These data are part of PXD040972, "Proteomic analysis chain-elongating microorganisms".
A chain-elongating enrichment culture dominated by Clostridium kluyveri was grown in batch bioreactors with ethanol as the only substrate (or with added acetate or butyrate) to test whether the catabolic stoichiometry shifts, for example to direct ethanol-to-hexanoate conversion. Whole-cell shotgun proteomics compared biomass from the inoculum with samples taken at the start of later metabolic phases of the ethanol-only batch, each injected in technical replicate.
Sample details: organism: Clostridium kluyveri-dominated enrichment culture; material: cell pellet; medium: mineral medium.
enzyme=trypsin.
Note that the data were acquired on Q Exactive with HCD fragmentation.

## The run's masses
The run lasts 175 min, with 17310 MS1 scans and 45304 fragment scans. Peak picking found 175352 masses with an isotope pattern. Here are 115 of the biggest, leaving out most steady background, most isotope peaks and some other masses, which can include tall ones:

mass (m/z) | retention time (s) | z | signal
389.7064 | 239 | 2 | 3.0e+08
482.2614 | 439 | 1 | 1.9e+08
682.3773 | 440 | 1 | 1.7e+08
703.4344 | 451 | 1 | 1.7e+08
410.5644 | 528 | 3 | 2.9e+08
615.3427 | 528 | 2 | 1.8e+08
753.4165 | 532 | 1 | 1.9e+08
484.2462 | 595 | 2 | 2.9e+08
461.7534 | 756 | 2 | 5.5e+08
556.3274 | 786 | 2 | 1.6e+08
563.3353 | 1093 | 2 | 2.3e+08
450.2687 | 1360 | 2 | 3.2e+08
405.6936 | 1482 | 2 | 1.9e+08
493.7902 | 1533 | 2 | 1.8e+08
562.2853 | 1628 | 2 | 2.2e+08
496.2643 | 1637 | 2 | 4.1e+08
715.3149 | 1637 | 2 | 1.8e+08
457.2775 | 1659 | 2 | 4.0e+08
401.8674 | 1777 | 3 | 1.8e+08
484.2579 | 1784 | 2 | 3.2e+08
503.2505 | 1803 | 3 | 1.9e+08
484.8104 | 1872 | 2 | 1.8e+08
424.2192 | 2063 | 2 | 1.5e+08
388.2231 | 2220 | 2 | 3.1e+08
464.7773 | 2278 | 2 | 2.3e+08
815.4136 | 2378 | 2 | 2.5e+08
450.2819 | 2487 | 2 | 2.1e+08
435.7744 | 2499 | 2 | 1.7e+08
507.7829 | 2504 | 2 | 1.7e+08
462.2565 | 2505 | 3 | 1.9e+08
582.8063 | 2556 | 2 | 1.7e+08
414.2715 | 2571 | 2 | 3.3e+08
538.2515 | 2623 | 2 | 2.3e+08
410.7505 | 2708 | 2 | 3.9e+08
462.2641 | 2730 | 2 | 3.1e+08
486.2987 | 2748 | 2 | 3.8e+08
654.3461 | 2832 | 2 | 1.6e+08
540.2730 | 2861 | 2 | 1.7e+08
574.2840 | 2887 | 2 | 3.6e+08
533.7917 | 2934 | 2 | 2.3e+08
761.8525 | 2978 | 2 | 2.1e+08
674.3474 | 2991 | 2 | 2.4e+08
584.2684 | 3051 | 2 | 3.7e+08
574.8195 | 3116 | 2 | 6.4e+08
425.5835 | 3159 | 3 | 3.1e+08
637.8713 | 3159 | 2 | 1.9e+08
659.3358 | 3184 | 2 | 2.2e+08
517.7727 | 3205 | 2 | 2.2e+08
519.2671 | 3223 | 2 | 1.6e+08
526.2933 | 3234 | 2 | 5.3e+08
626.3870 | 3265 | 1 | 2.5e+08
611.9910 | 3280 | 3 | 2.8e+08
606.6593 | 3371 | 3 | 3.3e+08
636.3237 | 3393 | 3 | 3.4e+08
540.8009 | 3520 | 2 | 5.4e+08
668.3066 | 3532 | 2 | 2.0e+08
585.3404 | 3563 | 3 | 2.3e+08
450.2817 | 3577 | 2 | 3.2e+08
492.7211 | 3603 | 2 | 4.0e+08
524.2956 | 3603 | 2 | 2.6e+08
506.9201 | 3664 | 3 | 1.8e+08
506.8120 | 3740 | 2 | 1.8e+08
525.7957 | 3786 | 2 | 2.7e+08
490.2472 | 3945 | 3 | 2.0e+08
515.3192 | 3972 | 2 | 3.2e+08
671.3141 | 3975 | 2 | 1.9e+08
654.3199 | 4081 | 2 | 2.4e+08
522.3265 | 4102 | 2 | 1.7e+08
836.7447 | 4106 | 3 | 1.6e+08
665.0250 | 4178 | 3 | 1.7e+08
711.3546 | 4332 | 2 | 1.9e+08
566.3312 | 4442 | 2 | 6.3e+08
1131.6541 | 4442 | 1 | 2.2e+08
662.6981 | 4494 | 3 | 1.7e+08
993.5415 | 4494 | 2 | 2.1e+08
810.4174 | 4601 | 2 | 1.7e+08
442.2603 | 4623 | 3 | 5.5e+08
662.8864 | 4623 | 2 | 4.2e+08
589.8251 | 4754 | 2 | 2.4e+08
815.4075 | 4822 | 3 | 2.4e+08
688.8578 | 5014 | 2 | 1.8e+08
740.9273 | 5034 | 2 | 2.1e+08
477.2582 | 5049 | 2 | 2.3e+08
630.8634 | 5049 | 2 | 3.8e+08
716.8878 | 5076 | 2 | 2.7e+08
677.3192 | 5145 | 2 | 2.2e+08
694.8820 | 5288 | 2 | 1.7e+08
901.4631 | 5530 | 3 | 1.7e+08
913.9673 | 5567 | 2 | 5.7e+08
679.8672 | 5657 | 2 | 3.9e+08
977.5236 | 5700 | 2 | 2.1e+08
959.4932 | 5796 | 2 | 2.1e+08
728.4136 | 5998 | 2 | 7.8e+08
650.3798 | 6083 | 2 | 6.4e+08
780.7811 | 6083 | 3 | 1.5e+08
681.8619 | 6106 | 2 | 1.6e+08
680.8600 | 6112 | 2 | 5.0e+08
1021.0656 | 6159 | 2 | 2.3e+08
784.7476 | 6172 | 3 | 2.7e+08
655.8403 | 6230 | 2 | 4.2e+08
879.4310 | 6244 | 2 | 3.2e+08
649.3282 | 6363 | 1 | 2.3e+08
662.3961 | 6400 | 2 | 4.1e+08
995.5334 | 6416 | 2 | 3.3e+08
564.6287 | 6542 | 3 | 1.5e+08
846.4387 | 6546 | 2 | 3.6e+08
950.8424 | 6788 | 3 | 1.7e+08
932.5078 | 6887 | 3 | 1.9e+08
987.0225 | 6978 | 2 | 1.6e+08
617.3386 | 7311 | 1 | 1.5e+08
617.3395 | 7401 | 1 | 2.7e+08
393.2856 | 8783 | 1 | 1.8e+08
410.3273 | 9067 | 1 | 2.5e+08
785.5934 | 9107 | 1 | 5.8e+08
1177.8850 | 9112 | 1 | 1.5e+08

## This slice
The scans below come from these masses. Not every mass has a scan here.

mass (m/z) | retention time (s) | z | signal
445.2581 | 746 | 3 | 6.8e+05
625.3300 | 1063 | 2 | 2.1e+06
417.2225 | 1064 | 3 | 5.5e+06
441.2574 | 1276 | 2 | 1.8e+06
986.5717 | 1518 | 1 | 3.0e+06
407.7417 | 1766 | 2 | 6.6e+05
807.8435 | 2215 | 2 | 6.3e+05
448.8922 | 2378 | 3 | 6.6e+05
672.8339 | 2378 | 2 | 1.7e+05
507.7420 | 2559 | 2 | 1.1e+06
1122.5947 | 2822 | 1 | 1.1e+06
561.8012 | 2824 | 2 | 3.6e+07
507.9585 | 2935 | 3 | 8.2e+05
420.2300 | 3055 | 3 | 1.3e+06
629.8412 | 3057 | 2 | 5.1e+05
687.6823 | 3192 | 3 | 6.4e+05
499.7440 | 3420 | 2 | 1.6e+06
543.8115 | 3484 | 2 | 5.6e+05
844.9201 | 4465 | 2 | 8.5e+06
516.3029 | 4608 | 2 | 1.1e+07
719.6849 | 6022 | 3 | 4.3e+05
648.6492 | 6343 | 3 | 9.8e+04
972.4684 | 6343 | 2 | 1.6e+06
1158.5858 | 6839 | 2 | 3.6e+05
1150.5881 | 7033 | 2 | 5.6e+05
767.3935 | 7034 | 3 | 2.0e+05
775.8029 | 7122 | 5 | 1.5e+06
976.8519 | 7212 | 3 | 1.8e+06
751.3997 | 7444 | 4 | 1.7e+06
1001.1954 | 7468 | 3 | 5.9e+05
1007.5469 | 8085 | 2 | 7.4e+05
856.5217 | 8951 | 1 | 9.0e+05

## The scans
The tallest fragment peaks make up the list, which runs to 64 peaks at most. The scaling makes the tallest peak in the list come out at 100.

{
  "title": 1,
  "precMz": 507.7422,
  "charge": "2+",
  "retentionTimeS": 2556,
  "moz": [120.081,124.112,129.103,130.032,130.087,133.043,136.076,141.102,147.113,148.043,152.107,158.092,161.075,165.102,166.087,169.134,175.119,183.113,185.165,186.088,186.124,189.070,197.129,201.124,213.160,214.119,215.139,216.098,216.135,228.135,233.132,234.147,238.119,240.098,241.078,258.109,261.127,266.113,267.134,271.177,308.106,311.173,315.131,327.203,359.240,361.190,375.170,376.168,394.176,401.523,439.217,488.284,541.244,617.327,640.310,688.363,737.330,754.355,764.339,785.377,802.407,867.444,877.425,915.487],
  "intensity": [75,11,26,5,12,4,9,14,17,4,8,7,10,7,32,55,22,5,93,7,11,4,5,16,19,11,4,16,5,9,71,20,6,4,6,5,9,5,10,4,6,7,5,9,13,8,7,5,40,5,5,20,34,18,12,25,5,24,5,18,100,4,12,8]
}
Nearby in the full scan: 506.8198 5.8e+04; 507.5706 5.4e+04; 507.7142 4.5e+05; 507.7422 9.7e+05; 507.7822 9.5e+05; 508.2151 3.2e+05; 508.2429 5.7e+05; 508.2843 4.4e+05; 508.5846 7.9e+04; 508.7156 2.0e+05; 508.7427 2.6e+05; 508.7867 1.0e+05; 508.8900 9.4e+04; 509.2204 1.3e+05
Potential peptides:
#1 M[+15.9949]INVFC[+57.0215]SK [99%]
Peak labels: 120.081 immonium F, 233.132 a2, 394.176 y3, 541.244 y4, 129.103 y1-H2O, 754.355 y6, 234.147 y2, 147.113 y1, 640.310 y5, 130.087 y1-NH3, 261.127 b2, 327.203 internal INV, 361.190 internal NVF, 375.170 b3, 311.173 b3-CH4SO, 216.135 y2-H2O, 376.168 y3-H2O, 737.330 y6-NH3, 197.129 b2-CH4SO, 133.043 immonium C(cam), 867.444 y7

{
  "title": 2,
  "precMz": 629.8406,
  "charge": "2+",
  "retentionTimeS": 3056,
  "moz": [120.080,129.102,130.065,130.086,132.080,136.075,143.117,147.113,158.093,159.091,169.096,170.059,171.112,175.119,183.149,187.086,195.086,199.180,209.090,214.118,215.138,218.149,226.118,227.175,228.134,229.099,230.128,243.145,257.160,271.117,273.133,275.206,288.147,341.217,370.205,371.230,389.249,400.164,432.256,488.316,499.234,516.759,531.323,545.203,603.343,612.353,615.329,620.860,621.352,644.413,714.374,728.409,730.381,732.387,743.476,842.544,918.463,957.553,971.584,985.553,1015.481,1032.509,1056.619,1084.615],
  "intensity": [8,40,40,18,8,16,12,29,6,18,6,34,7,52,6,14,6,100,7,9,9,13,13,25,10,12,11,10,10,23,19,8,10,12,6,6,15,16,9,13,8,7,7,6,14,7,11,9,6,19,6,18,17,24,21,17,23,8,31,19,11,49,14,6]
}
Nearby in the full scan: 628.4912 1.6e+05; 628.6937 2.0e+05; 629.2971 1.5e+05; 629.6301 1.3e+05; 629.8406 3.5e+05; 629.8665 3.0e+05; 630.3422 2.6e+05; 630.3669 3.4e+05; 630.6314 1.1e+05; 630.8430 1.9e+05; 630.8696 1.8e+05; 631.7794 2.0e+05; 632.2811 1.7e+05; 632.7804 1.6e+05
Potential peptides:
#1 LINWEDVNKK [99%]
Peak labels: 199.180 a2, 1032.509 y8, 129.102 y1-H2O, 147.113 y1, 227.175 b2, 732.387 y6, 918.463 y7, 159.091 immonium W, 130.086 y1-NH3, 389.249 y3, 603.343 y5, 488.316 y4, 341.217 b3, 1015.481 y8-NH3, 275.206 y2, 516.759 y8++, 714.374 y6-H2O

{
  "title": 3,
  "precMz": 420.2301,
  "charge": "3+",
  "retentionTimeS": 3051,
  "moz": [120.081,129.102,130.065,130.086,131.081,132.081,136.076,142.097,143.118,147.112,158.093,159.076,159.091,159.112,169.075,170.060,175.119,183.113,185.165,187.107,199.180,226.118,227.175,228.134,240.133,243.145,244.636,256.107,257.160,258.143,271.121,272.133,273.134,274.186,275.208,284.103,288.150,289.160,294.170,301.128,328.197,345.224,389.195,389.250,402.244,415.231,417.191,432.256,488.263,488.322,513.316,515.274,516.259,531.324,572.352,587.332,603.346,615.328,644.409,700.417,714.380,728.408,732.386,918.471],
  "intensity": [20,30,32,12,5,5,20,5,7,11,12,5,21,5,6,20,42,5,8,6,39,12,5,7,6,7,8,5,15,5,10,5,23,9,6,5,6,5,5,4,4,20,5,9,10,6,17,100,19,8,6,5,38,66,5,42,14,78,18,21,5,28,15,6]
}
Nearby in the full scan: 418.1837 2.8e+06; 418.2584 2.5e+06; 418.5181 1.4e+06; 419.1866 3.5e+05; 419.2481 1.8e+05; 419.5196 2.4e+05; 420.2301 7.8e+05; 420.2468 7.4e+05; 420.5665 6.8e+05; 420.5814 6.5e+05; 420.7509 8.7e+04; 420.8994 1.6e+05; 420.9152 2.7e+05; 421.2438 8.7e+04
Same neutral mass as scan 2, in a different charge state and at about the same time. Shared peaks include that scan's b2, y1, y2, y3, y4, y5, y6 and y7.
Potential peptides:
#1 LINWEDVNKK [99%]
Peak labels: 199.180 a2, 129.102 y1-H2O, 159.091 immonium W, 732.386 y6, 603.346 y5, 130.086 y1-NH3, 147.112 y1, 389.250 y3, 488.322 y4, 918.471 y7, 275.208 y2, 227.175 b2, 714.380 y6-H2O

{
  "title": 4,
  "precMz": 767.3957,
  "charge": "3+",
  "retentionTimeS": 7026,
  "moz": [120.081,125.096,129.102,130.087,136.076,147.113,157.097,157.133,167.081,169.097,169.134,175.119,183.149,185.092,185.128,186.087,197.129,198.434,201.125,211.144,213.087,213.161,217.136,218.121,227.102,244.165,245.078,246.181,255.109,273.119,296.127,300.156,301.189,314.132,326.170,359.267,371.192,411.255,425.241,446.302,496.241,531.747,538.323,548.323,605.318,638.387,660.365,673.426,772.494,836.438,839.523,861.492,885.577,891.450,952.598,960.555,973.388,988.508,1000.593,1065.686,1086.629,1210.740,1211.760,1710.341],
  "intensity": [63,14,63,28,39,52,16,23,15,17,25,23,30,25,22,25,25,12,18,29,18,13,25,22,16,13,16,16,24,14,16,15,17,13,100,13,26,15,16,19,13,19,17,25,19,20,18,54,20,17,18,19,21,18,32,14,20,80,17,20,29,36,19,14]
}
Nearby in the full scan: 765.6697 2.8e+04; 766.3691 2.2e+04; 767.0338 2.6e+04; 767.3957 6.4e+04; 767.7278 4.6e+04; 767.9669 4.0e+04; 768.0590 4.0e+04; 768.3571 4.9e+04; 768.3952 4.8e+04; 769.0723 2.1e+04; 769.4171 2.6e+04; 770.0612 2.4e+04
Potential peptides:
#1 NASMVDEDEVPLDIVGIGSIVK [99%]
Peak labels: 326.170 internal EVP, 129.102 y1-H2O, 673.426 y7, 147.113 y1, 1210.740 y12, 130.087 y1-NH3, 186.087 b2, 255.109 b3-H2O, 885.577 y9, 772.494 y8, 446.302 y4, 1000.593 y10, 538.323 internal PLDIV, 425.241 internal VPLD, 246.181 y2, 273.119 b3, 359.267 y3

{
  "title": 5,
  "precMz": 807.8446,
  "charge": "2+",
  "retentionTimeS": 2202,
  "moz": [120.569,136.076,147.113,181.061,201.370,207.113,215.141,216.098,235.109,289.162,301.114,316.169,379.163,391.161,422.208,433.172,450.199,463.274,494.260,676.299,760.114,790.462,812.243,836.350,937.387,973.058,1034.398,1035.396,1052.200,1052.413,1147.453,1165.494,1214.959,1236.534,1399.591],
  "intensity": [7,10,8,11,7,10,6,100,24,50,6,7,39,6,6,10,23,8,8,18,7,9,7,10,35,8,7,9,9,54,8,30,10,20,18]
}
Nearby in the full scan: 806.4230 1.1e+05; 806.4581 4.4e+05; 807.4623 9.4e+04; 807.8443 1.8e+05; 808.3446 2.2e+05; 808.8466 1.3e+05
Potential peptides:
#1 SQYAIDTC[+57.0215]GTGGDGGR [90%]
Peak labels: 216.098 b2, 1052.413 y11, 289.162 y3, 379.163 b3, 937.387 y10, 1165.494 y12, 235.109 internal YA, 450.199 b4, 1236.534 y13, 1399.591 y14, 676.299 y8, 136.076 immonium Y, 207.113 internal YA-CO, 433.172 b4-NH3, 1035.396 y11-NH3, 1034.398 y11-H2O, 422.208 a4

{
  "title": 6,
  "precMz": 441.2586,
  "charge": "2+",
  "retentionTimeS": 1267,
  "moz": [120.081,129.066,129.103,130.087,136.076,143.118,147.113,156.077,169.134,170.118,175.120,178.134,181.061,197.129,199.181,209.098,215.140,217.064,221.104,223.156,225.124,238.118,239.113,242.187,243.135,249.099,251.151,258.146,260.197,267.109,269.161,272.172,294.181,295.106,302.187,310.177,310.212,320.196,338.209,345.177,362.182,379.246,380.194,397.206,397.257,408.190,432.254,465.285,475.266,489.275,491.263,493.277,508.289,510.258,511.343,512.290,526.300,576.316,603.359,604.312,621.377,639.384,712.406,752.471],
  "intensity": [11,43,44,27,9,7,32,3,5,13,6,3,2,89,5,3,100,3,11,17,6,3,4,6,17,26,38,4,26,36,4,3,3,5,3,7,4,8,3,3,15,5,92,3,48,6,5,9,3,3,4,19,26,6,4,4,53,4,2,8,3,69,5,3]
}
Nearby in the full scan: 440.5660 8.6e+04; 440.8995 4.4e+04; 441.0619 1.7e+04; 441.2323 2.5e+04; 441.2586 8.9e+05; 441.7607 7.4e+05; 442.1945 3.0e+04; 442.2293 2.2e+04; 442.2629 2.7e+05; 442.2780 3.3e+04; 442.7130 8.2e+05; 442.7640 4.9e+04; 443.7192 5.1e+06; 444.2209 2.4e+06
Potential peptides:
#1 EIIEHLK [99%]
Peak labels: 215.140 a2, 380.194 internal IEH, 639.384 y5, 526.300 y4, 397.257 y3, 129.103 y1-H2O, 251.151 internal HL, 267.109 internal EH, 147.113 y1, 130.087 y1-NH3, 249.099 internal EH-H2O, 508.289 y4-H2O, 260.197 y2, 493.277 internal IIEH, 223.156 internal HL-CO, 243.135 b2, 362.182 internal IEH-H2O, 320.196 y5++, 604.312 b5-H2O, 242.187 y2-H2O, 225.124 b2-H2O, 379.246 y3-H2O, 432.254 precursor-H2O++, 239.113 internal EH-CO, 752.471 y6, 338.209 b3-H2O, 621.377 y5-H2O

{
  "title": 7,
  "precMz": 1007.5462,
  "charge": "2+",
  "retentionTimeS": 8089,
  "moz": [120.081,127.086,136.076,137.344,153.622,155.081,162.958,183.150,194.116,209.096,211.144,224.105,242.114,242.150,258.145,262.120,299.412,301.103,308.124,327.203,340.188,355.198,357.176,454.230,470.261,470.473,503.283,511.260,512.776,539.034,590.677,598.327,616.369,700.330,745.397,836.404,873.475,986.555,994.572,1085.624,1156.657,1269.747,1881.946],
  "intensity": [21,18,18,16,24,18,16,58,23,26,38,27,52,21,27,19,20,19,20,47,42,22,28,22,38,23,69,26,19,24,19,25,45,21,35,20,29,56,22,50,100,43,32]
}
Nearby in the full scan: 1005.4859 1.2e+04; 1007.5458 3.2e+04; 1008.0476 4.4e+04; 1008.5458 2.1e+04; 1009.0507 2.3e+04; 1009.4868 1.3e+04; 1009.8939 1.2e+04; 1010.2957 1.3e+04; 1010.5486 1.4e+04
Potential peptides:
#1 SGPLENFLAVIQEINIEK [99%]
Peak labels: 1156.657 y10, 503.283 y4, 183.150 internal PL-CO, 986.555 y8, 242.114 b3, 1085.624 y9, 327.203 a4, 616.369 y5, 1269.747 y11, 340.188 internal PLE, 470.261 internal VIQE, 211.144 internal PL, 873.475 y7, 357.176 internal LEN, 258.145 y2-H2O, 224.105 b3-H2O, 454.230 internal PLEN, 355.198 b4, 242.150 internal IQ, 120.081 immonium F, 262.120 internal NF, 155.081 internal GP, 127.086 internal GP-CO

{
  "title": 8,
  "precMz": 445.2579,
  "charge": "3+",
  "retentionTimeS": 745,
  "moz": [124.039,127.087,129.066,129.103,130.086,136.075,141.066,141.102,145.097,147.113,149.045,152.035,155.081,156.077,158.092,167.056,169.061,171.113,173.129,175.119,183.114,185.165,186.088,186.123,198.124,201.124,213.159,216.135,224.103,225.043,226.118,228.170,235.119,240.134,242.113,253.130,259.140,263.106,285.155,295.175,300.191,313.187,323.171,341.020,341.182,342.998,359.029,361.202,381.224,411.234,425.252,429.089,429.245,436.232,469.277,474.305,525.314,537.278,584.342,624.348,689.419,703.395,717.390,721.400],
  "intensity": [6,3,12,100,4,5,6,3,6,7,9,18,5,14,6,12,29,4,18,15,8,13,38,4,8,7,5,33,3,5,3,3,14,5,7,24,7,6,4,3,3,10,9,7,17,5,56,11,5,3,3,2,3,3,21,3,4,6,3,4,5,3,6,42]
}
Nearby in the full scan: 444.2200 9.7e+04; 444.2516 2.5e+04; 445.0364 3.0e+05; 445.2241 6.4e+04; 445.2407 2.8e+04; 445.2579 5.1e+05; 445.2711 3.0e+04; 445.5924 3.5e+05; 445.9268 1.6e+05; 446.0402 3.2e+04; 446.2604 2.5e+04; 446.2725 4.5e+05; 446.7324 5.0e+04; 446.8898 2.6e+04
Potential peptides:
#1 GQVLSKPGSVKPH [99%]
Peak labels: 721.400 y7, 186.088 b2, 169.061 b2-NH3, 253.130 y2, 469.277 internal PGSVK, 341.182 internal PGSV, 156.077 y1, 235.119 y2-H2O, 361.202 y7++, 313.187 internal SKP, 242.113 internal PGS, 158.092 a2, 381.224 y3, 525.314 y10++, 624.348 y6, 285.155 b3, 425.252 y8++, 224.103 internal PGS-H2O, 295.175 internal SKP-H2O, 703.395 y7-H2O, 300.191 internal VLS

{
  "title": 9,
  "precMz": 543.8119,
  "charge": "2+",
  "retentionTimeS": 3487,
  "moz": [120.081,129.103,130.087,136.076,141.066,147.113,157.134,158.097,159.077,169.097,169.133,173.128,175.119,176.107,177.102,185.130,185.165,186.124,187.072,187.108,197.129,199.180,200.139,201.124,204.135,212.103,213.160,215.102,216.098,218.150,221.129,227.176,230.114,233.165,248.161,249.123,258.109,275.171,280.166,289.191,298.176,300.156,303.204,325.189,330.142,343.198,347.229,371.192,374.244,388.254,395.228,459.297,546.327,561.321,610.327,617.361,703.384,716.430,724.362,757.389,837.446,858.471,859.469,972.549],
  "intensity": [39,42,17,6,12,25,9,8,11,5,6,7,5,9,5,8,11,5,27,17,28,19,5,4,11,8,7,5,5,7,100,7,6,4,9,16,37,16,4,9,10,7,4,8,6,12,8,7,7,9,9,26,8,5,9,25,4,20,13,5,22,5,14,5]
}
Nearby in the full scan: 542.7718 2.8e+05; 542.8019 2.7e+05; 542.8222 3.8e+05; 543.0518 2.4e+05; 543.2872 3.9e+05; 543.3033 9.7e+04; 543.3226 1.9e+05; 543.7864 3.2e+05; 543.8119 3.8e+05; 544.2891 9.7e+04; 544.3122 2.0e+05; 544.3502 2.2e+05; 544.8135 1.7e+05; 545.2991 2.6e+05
Potential peptides:
#1 ADALVASALAGK [99%]
Peak labels: 129.103 y1-H2O, 258.109 b3, 187.072 b2, 459.297 y5, 147.113 y1, 617.361 y7, 716.430 y8, 187.108 y2-NH3, 130.087 y1-NH3, 275.171 y3, 343.198 a4, 204.135 y2, 159.077 a2, 388.254 y4, 610.327 b7-H2O, 546.327 y6, 300.156 internal DAL, 371.192 b4, 230.114 a3, 186.124 y2-H2O

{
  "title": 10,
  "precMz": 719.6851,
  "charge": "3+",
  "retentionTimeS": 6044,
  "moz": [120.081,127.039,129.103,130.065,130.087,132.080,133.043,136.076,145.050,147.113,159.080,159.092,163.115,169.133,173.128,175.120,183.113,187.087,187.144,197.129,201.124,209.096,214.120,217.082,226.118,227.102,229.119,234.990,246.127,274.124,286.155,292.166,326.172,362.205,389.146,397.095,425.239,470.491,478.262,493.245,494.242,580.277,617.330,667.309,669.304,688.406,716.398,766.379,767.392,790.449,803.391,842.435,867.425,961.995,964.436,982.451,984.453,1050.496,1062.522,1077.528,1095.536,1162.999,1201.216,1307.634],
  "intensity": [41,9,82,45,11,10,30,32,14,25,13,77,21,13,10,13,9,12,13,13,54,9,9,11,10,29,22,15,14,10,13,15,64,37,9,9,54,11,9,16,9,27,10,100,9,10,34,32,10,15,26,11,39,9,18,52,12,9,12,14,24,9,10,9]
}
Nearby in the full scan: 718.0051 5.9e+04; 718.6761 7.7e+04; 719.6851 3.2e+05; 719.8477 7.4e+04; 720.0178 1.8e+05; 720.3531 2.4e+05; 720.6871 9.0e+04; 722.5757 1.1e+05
Potential peptides:
#1 KYPEVVWC[+57.0215]LDTVSSMGGTK [99%]
Peak labels: 667.309 y7, 129.103 y1-H2O, 159.092 immonium W, 326.172 internal PEV, 201.124 internal TV, 425.239 internal PEVV, 982.451 y10, 867.425 y9, 362.205 y4, 716.398 b6, 136.076 immonium Y, 766.379 y8, 133.043 immonium C(cam), 227.102 internal PE, 580.277 y6, 147.113 y1, 1095.536 y11, 229.119 internal EV, 964.436 y10-H2O, 493.245 y5, 292.166 b2, 1077.528 y11-H2O, 246.127 internal C[+57.0215]L-CO, 286.155 internal VW, 130.087 y1-NH3, 217.082 internal DT, 274.124 internal C[+57.0215]L, 617.330 b5, 173.128 internal TV-CO, 688.406 a6, 389.146 internal C[+57.0215]LD, 183.113 internal TV-H2O

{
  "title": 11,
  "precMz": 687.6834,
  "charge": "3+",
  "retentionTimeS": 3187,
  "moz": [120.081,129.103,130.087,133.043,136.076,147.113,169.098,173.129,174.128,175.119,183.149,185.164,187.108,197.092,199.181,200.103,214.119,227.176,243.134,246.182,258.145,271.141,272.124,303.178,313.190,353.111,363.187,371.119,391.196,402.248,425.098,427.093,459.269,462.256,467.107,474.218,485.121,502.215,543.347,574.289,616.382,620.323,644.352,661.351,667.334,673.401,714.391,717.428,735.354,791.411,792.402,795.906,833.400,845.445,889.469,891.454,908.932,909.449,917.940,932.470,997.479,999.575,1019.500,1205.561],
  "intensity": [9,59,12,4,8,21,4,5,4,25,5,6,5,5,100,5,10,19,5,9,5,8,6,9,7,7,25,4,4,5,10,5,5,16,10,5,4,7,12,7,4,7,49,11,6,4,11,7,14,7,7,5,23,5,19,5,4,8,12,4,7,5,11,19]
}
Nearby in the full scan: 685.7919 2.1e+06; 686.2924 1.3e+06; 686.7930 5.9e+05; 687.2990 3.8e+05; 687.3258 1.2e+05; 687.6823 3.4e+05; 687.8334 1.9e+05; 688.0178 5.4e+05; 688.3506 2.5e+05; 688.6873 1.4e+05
Potential peptides:
#1 LIEDSGLKGESVGDAQVSEK [99%]
Peak labels: 199.181 a2, 129.103 y1-H2O, 363.187 y3, 833.400 y8, 147.113 y1, 227.176 b2, 1205.561 y12, 462.256 y4, 917.940 y18++, 130.087 y1-NH3, 661.351 y6, 1019.500 y10, 272.124 internal VGD, 667.334 y13++, 258.145 y2-H2O, 795.906 y16++, 908.932 y18-H2O++, 932.470 y9

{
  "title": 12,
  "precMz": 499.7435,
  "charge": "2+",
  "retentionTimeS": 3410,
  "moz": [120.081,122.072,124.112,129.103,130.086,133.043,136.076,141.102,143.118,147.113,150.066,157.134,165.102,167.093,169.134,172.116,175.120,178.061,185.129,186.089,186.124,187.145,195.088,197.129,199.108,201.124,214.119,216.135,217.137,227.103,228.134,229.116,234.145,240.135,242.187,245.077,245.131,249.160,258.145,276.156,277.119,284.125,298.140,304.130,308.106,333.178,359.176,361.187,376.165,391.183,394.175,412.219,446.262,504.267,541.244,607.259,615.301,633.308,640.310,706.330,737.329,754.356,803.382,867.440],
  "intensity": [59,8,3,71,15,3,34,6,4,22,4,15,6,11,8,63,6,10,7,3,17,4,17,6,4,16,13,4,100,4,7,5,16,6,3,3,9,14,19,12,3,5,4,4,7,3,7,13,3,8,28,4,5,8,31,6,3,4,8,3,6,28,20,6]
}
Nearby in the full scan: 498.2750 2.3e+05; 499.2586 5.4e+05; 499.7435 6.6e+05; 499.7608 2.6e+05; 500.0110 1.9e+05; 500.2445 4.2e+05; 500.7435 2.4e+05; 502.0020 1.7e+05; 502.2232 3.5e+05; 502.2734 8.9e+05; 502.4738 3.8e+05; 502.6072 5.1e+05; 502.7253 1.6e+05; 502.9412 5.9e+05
Against scan 1, this peptide measures about 16.00 Da lighter. Recurring here: that scan's y1, y2, y3, y4, y5, y6 and y7. Shifted by that mass: that scan's b2 to 245.131, b3 to 359.176.
Potential peptides:
#1 MINVFC[+57.0215]SK [99%]
Peak labels: 217.137 a2, 129.103 y1-H2O, 120.081 immonium F, 541.244 y4, 394.175 y3, 754.356 y6, 147.113 y1, 186.124 internal NV-CO, 234.145 y2, 130.086 y1-NH3, 214.119 internal NV, 361.187 internal NVF, 245.131 b2, 640.310 y5, 308.106 internal FC[+57.0215], 228.134 internal IN, 359.176 b3, 867.440 y7, 737.329 y6-NH3, 216.135 y2-H2O, 133.043 immonium C(cam), 376.165 y3-H2O

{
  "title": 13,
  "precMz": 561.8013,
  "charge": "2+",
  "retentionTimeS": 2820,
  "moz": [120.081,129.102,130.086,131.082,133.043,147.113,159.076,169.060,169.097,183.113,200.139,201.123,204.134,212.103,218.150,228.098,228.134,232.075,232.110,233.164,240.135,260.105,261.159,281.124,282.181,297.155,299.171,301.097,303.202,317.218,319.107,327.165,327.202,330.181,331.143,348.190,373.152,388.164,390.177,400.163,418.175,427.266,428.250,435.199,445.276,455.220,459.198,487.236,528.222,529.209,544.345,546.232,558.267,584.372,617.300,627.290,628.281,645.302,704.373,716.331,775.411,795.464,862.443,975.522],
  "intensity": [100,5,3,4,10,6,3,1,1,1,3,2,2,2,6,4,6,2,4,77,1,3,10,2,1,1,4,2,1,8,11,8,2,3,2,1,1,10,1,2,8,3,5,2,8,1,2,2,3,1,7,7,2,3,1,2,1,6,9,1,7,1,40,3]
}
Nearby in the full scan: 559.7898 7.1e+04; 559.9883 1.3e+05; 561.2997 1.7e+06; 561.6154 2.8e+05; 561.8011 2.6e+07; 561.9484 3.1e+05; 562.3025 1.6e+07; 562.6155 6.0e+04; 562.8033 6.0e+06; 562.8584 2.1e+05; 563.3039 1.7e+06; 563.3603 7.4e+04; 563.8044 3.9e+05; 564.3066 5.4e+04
Potential peptides:
#1 FISAC[+57.0215]VQVAK [99%]
Peak labels: 120.081 immonium F, 233.164 a2, 862.443 y8, 319.107 internal SAC[+57.0215], 388.164 internal C[+57.0215]VQ, 261.159 b2, 133.043 immonium C(cam), 704.373 y6, 418.175 internal SAC[+57.0215]V, 445.276 y4, 317.218 y3, 544.345 y5, 775.411 y7, 228.134 internal VQ, 218.150 y2, 147.113 y1, 129.102 y1-H2O, 428.250 y4-NH3, 131.082 internal SA-CO, 299.171 internal QVA, 232.110 internal C[+57.0215]V-CO, 260.105 internal C[+57.0215]V, 159.076 internal SA, 330.181 b3-H2O, 130.086 y1-NH3, 200.139 y2-H2O, 427.266 y4-H2O, 975.522 y9, 327.202 internal VQV, 201.123 y2-NH3, 487.236 internal C[+57.0215]VQV, 232.075 internal AC[+57.0215], 331.143 internal AC[+57.0215]V, 301.097 internal SAC[+57.0215]-H2O, 459.198 internal AC[+57.0215]VQ, 348.190 b3

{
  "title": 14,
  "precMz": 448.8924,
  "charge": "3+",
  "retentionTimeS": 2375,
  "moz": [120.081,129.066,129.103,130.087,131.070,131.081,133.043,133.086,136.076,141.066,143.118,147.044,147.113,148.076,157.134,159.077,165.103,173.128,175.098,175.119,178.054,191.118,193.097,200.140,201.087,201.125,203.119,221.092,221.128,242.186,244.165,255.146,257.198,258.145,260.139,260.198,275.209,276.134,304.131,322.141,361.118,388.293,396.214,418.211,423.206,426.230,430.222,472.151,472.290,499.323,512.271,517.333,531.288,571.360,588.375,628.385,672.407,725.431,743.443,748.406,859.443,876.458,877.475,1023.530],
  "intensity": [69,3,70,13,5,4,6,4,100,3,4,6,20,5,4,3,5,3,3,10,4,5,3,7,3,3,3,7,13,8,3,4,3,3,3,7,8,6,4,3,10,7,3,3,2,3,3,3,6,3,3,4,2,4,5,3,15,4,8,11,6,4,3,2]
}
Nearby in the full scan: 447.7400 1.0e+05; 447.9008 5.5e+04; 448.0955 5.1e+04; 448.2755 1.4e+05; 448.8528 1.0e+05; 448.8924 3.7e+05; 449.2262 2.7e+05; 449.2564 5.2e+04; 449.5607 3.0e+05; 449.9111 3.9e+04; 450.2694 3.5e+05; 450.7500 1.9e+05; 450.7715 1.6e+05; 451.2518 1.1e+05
Potential peptides:
#1 YGTFQC[+57.0215]AELKK [99%]
Peak labels: 136.076 immonium Y, 129.103 y1-H2O, 120.081 immonium F, 147.113 y1, 130.087 y1-NH3, 748.406 y6, 361.118 internal C[+57.0215]AE, 242.186 internal LK, 275.209 y2, 388.293 y3, 221.092 b2, 276.134 internal FQ, 133.043 immonium C(cam), 859.443 y7-NH3, 588.375 y5, 876.458 y7, 304.131 b3-H2O, 517.333 y4, 131.081 internal GT-CO, 322.141 b3, 430.222 y7-NH3++, 512.271 y8++, 257.198 y2-H2O, 141.066 internal GT-H2O, 499.323 y4-H2O, 193.097 a2, 201.087 internal AE, 159.077 internal GT, 1023.530 y8

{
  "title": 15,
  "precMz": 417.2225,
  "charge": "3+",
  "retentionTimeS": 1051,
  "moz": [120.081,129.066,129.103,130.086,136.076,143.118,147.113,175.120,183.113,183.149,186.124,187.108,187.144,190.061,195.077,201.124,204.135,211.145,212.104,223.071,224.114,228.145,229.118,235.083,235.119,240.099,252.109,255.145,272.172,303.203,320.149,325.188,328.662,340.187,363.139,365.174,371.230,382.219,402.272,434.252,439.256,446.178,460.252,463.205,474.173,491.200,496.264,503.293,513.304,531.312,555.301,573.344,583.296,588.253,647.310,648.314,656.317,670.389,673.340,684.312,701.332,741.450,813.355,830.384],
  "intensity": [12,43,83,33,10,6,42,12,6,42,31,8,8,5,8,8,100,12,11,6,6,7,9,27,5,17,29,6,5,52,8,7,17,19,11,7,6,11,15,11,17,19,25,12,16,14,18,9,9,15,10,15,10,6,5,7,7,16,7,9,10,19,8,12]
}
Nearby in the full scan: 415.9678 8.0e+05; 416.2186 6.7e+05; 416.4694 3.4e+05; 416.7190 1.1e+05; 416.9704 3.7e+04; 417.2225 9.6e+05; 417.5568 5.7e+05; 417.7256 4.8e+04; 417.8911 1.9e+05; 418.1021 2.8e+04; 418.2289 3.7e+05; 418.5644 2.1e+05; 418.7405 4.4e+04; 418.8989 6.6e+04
Potential peptides:
#1 EQNHPIEVVGK [99%]
Peak labels: 204.135 y2, 129.103 y1-H2O, 303.203 y3, 147.113 y1, 130.086 y1-NH3, 186.124 y2-H2O, 340.187 internal PIE, 741.450 y7, 439.256 internal PIEV, 240.099 b2-H2O, 402.272 y4, 531.312 y5, 491.200 b4-H2O, 830.384 b7-H2O, 701.332 b6-H2O, 513.304 y5-H2O, 187.108 y2-NH3, 371.230 y7++, 588.253 b5-H2O

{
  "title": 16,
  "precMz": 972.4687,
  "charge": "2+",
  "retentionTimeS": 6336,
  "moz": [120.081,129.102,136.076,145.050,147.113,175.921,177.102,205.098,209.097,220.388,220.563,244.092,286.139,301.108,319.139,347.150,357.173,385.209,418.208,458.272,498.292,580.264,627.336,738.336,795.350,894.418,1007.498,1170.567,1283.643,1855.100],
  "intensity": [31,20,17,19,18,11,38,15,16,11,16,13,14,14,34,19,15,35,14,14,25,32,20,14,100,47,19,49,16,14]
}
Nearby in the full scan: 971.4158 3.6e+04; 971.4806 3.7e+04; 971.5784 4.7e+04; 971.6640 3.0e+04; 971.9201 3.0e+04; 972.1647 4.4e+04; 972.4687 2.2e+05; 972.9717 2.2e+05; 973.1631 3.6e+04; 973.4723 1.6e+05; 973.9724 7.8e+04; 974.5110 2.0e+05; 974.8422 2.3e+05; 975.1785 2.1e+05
Potential peptides:
#1 GFNVNEIYLVGGTC[+57.0215]C[+57.0215]LK [99%]
Peak labels: 795.350 y7, 1170.567 y10, 894.418 y8, 177.102 a2, 319.139 b3, 580.264 y4, 120.081 immonium F, 129.102 y1-H2O, 1007.498 y9, 147.113 y1, 136.076 immonium Y, 1283.643 y11, 205.098 b2, 418.208 b4, 738.336 y6, 244.092 internal NE

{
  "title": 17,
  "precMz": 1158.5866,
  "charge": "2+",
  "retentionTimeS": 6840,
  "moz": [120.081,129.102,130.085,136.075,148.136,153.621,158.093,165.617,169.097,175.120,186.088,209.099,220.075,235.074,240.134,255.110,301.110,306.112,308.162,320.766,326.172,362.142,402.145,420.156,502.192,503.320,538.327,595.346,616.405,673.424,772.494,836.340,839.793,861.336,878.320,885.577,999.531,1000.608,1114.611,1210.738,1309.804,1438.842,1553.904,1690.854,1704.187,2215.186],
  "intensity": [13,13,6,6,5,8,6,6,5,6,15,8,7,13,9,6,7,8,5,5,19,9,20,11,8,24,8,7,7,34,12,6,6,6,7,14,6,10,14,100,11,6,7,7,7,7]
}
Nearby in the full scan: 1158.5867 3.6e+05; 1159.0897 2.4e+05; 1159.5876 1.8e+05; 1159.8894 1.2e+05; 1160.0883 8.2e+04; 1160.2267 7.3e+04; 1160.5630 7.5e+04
Compared with scan 4, the neutral mass is about 15.99 Da heavier. Shared peaks include scan 4's b2, y7, y8, y9, y10 and y12.
Potential peptides:
#1 NASM[+15.9949]VDEDEVPLDIVGIGSIVK [99%]
Peak labels: 1210.738 y12, 673.424 y7, 503.320 y5, 402.145 b4-H2O, 326.172 internal EVP, 186.088 b2, 885.577 y9, 129.102 y1-H2O, 235.074 internal SM[+15.9949], 772.494 y8, 1309.804 y13, 420.156 b4, 1000.608 y10, 362.142 internal M[+15.9949]VD, 538.327 internal PLDIV, 502.192 b5-NH3, 306.112 internal ASM[+15.9949], 878.320 b8, 616.405 y6, 595.346 internal PLDIVG, 255.110 b3-H2O, 1438.842 y14, 130.085 y1-NH3, 158.093 a2, 308.162 internal EVP-H2O

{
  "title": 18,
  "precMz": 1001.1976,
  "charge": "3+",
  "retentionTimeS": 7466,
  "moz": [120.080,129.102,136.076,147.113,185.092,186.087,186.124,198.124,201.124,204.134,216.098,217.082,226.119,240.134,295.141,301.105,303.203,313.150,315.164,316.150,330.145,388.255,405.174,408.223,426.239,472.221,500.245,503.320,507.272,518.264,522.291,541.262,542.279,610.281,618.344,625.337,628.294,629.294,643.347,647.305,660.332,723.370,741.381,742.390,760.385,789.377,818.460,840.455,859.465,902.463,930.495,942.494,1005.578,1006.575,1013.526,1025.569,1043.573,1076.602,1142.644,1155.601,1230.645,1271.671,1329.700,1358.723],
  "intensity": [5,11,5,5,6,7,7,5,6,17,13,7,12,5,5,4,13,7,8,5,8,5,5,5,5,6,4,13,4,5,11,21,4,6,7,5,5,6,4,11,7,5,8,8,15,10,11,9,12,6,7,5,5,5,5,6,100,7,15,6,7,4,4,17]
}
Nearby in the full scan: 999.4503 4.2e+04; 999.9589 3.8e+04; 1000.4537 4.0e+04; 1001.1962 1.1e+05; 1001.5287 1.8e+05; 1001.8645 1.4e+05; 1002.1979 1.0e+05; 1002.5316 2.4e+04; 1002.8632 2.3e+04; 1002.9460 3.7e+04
Potential peptides:
#1 AAPSYGLEIVTAGVTNVSEVPQSLDSIVGK [99%]
Peak labels: 1043.573 y10, 541.262 internal PQSLD, 1358.723 y13, 204.134 y2, 1142.644 y11, 503.320 y5, 303.203 y3, 216.098 internal TN, 226.119 internal PQ, 818.460 y8, 647.305 internal PSYGLE, 522.291 y10++, 129.102 y1-H2O, 789.377 b8, 315.164 internal VTN, 618.344 y6, 313.150 internal PQS, 217.082 internal SE, 1230.645 b13, 660.332 b7, 186.124 y2-H2O, 1155.601 b12-H2O, 185.092 internal PS, 201.124 internal VT, 1025.569 y10-H2O, 902.463 b9, 472.221 b5-H2O, 136.076 immonium Y, 628.294 internal PQSLDS, 147.113 y1, 518.264 internal PSYGL, 295.141 internal PQS-H2O, 405.174 internal PSYG, 316.150 internal VSE, 240.134 b3, 198.124 internal PQ-CO, 1329.700 b14, 1271.671 y12

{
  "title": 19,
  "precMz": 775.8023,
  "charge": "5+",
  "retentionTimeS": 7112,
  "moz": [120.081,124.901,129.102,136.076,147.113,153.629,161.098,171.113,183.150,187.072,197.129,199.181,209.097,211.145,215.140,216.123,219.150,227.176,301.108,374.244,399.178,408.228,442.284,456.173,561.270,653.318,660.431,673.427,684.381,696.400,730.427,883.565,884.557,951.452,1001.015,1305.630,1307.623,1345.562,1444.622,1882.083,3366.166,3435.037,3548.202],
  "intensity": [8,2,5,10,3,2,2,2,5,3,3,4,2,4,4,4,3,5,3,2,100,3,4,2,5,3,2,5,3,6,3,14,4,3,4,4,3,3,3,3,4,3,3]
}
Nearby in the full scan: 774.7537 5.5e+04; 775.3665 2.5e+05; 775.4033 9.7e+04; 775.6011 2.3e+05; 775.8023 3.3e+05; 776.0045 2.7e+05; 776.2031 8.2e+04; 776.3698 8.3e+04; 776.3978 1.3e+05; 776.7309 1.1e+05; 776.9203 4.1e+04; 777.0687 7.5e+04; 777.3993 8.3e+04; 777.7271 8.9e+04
Potential peptides:
#1 ILFVPDENLAGYVAEQIPDKEIIPWAGHC[+57.0215]ITHAR selected as M+2 [55%]
Peak labels: 136.076 immonium Y, 120.081 immonium F, 227.176 b2, 199.181 a2, 1001.015 y17++, 1305.630 y11, 653.318 y11++, 951.452 y8, 374.244 b3

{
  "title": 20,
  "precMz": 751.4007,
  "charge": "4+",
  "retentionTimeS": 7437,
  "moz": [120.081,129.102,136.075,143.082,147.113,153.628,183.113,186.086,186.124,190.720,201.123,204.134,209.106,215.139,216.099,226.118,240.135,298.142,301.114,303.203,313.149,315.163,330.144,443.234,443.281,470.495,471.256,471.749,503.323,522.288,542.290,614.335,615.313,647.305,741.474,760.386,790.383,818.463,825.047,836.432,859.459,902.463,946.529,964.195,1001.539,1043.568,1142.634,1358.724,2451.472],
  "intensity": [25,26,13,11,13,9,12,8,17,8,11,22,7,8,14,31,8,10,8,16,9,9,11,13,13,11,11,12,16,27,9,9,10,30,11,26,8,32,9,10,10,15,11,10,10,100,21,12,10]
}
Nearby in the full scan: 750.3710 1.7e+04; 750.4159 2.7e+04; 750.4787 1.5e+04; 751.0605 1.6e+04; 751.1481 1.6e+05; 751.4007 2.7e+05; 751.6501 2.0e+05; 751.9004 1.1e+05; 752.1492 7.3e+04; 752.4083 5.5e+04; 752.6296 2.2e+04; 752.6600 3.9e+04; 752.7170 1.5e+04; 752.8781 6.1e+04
Potential peptides:
#1 AAPSYGLEIVTAGVTNVSEVPQSLDSIVGK selected as M+1 [90%]
Peak labels: 1043.568 y10, 818.463 y8, 226.118 internal PQ, 647.305 internal PSYGLE, 522.288 y10++, 129.102 y1-H2O, 204.134 y2, 1142.634 y11, 186.124 y2-H2O, 503.323 y5, 303.203 y3, 902.463 b9, 216.099 internal TN, 136.075 immonium Y, 147.113 y1, 1358.724 y13, 183.113 internal VT-H2O, 946.529 y9, 201.123 internal VT, 143.082 b2, 1001.539 b10, 313.149 internal PQS, 240.135 b3

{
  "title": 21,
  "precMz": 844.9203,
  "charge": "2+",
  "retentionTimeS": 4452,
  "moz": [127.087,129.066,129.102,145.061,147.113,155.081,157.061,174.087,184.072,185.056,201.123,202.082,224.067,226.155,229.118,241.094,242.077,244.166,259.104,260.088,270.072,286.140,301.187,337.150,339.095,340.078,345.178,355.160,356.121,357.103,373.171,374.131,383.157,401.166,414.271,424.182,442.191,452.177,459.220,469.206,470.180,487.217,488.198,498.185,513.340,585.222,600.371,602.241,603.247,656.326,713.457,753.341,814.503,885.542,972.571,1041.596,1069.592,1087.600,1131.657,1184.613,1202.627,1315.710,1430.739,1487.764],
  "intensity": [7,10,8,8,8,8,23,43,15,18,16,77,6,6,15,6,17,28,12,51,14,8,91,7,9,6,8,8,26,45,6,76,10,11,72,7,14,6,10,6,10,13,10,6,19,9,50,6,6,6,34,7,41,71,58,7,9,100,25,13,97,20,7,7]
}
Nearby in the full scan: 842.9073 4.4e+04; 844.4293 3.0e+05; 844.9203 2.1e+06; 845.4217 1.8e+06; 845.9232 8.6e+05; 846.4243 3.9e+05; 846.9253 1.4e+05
Potential peptides: no reliable match

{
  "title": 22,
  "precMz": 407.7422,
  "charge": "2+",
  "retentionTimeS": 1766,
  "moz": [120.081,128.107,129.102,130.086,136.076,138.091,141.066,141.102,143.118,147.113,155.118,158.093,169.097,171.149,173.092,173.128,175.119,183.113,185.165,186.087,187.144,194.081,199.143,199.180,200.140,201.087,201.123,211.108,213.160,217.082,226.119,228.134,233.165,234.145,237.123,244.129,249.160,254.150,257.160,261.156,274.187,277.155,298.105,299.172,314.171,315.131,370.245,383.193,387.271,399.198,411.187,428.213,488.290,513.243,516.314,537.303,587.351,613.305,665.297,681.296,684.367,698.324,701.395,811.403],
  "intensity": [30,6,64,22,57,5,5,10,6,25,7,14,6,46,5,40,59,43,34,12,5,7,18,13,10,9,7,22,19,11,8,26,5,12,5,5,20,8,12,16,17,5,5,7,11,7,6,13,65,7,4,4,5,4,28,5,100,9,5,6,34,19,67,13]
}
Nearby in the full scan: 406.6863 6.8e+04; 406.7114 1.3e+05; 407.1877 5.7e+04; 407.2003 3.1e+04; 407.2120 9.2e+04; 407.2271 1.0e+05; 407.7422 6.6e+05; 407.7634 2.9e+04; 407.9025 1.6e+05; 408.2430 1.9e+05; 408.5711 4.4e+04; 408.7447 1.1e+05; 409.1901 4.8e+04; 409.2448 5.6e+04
Potential peptides:
#1 LNAELVR [99%]
Peak labels: 587.351 y5, 701.395 y6, 387.271 y3, 175.119 y1, 185.165 internal LV-CO, 684.367 y6-NH3, 516.314 y4, 228.134 b2, 211.108 b2-NH3, 213.160 internal LV, 274.187 y2, 158.093 y1-NH3, 257.160 y2-NH3, 186.087 internal NA, 314.171 internal AEL, 200.140 a2, 201.087 internal AE, 299.172 b3, 315.131 internal NAE, 370.245 y3-NH3, 173.092 internal AE-CO, 411.187 b4-NH3, 428.213 b4

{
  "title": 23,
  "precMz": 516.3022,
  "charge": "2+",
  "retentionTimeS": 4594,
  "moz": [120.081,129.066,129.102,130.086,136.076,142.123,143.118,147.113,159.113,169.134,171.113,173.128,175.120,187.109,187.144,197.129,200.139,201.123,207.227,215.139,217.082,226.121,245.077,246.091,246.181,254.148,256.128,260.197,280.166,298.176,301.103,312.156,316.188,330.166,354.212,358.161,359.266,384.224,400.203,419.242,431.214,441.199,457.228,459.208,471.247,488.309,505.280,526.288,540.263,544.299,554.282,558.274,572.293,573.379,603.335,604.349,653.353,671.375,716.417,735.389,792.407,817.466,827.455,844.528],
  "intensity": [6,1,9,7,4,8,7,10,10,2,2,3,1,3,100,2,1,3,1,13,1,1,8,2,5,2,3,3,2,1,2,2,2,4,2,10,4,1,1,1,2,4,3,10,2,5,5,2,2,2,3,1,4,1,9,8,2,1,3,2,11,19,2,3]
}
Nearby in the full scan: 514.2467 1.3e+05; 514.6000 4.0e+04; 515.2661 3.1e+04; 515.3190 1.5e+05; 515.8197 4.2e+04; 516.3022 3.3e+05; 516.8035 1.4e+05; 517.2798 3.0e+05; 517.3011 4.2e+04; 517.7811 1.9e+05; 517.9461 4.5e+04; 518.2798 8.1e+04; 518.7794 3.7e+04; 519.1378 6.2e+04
Potential peptides:
#1 TITIDELVK [99%]
Peak labels: 187.144 a2, 817.466 y7, 215.139 b2, 147.113 y1, 459.208 internal TIDE, 358.161 internal IDE, 603.335 y5, 129.102 y1-H2O, 245.077 internal DE, 130.086 y1-NH3, 246.181 y2, 488.309 y4, 330.166 internal TID, 359.266 y3, 457.228 internal DELV, 716.417 y6, 197.129 b2-H2O, 471.247 internal IDEL, 544.299 b5, 316.188 b3, 312.156 internal TID-H2O, 526.288 b5-H2O, 217.082 internal DE-CO, 298.176 b3-H2O

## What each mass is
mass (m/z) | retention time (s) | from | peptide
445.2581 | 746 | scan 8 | GQVLSKPGSVKPH
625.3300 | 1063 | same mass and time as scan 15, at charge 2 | EQNHPIEVVGK
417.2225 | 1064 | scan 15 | EQNHPIEVVGK
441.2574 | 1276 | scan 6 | EIIEHLK
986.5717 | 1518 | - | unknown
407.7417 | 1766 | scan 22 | LNAELVR
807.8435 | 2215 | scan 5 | SQYAIDTC[+57.0215]GTGGDGGR
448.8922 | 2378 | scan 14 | YGTFQC[+57.0215]AELKK
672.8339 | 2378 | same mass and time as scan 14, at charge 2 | YGTFQC[+57.0215]AELKK
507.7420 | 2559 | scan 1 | M[+15.9949]INVFC[+57.0215]SK
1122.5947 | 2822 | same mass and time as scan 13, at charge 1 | FISAC[+57.0215]VQVAK
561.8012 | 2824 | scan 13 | FISAC[+57.0215]VQVAK
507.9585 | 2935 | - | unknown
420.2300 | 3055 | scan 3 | LINWEDVNKK
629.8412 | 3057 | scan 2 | LINWEDVNKK
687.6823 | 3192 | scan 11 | LIEDSGLKGESVGDAQVSEK
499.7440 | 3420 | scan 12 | MINVFC[+57.0215]SK
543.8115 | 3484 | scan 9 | ADALVASALAGK
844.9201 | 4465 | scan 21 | unknown
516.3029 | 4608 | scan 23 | TITIDELVK
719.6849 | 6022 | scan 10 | KYPEVVWC[+57.0215]LDTVSSMGGTK
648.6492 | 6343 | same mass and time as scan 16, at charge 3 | GFNVNEIYLVGGTC[+57.0215]C[+57.0215]LK
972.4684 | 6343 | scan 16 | GFNVNEIYLVGGTC[+57.0215]C[+57.0215]LK
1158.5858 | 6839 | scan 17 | NASM[+15.9949]VDEDEVPLDIVGIGSIVK
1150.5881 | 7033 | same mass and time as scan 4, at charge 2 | NASMVDEDEVPLDIVGIGSIVK
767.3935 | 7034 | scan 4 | NASMVDEDEVPLDIVGIGSIVK
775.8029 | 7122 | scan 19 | ILFVPDENLAGYVAEQIPDKEIIPWAGHC[+57.0215]ITHAR selected as M+2 (uncertain)
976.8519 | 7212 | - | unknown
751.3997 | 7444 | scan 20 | AAPSYGLEIVTAGVTNVSEVPQSLDSIVGK selected as M+1
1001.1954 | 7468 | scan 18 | AAPSYGLEIVTAGVTNVSEVPQSLDSIVGK
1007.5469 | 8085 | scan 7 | SGPLENFLAVIQEINIEK
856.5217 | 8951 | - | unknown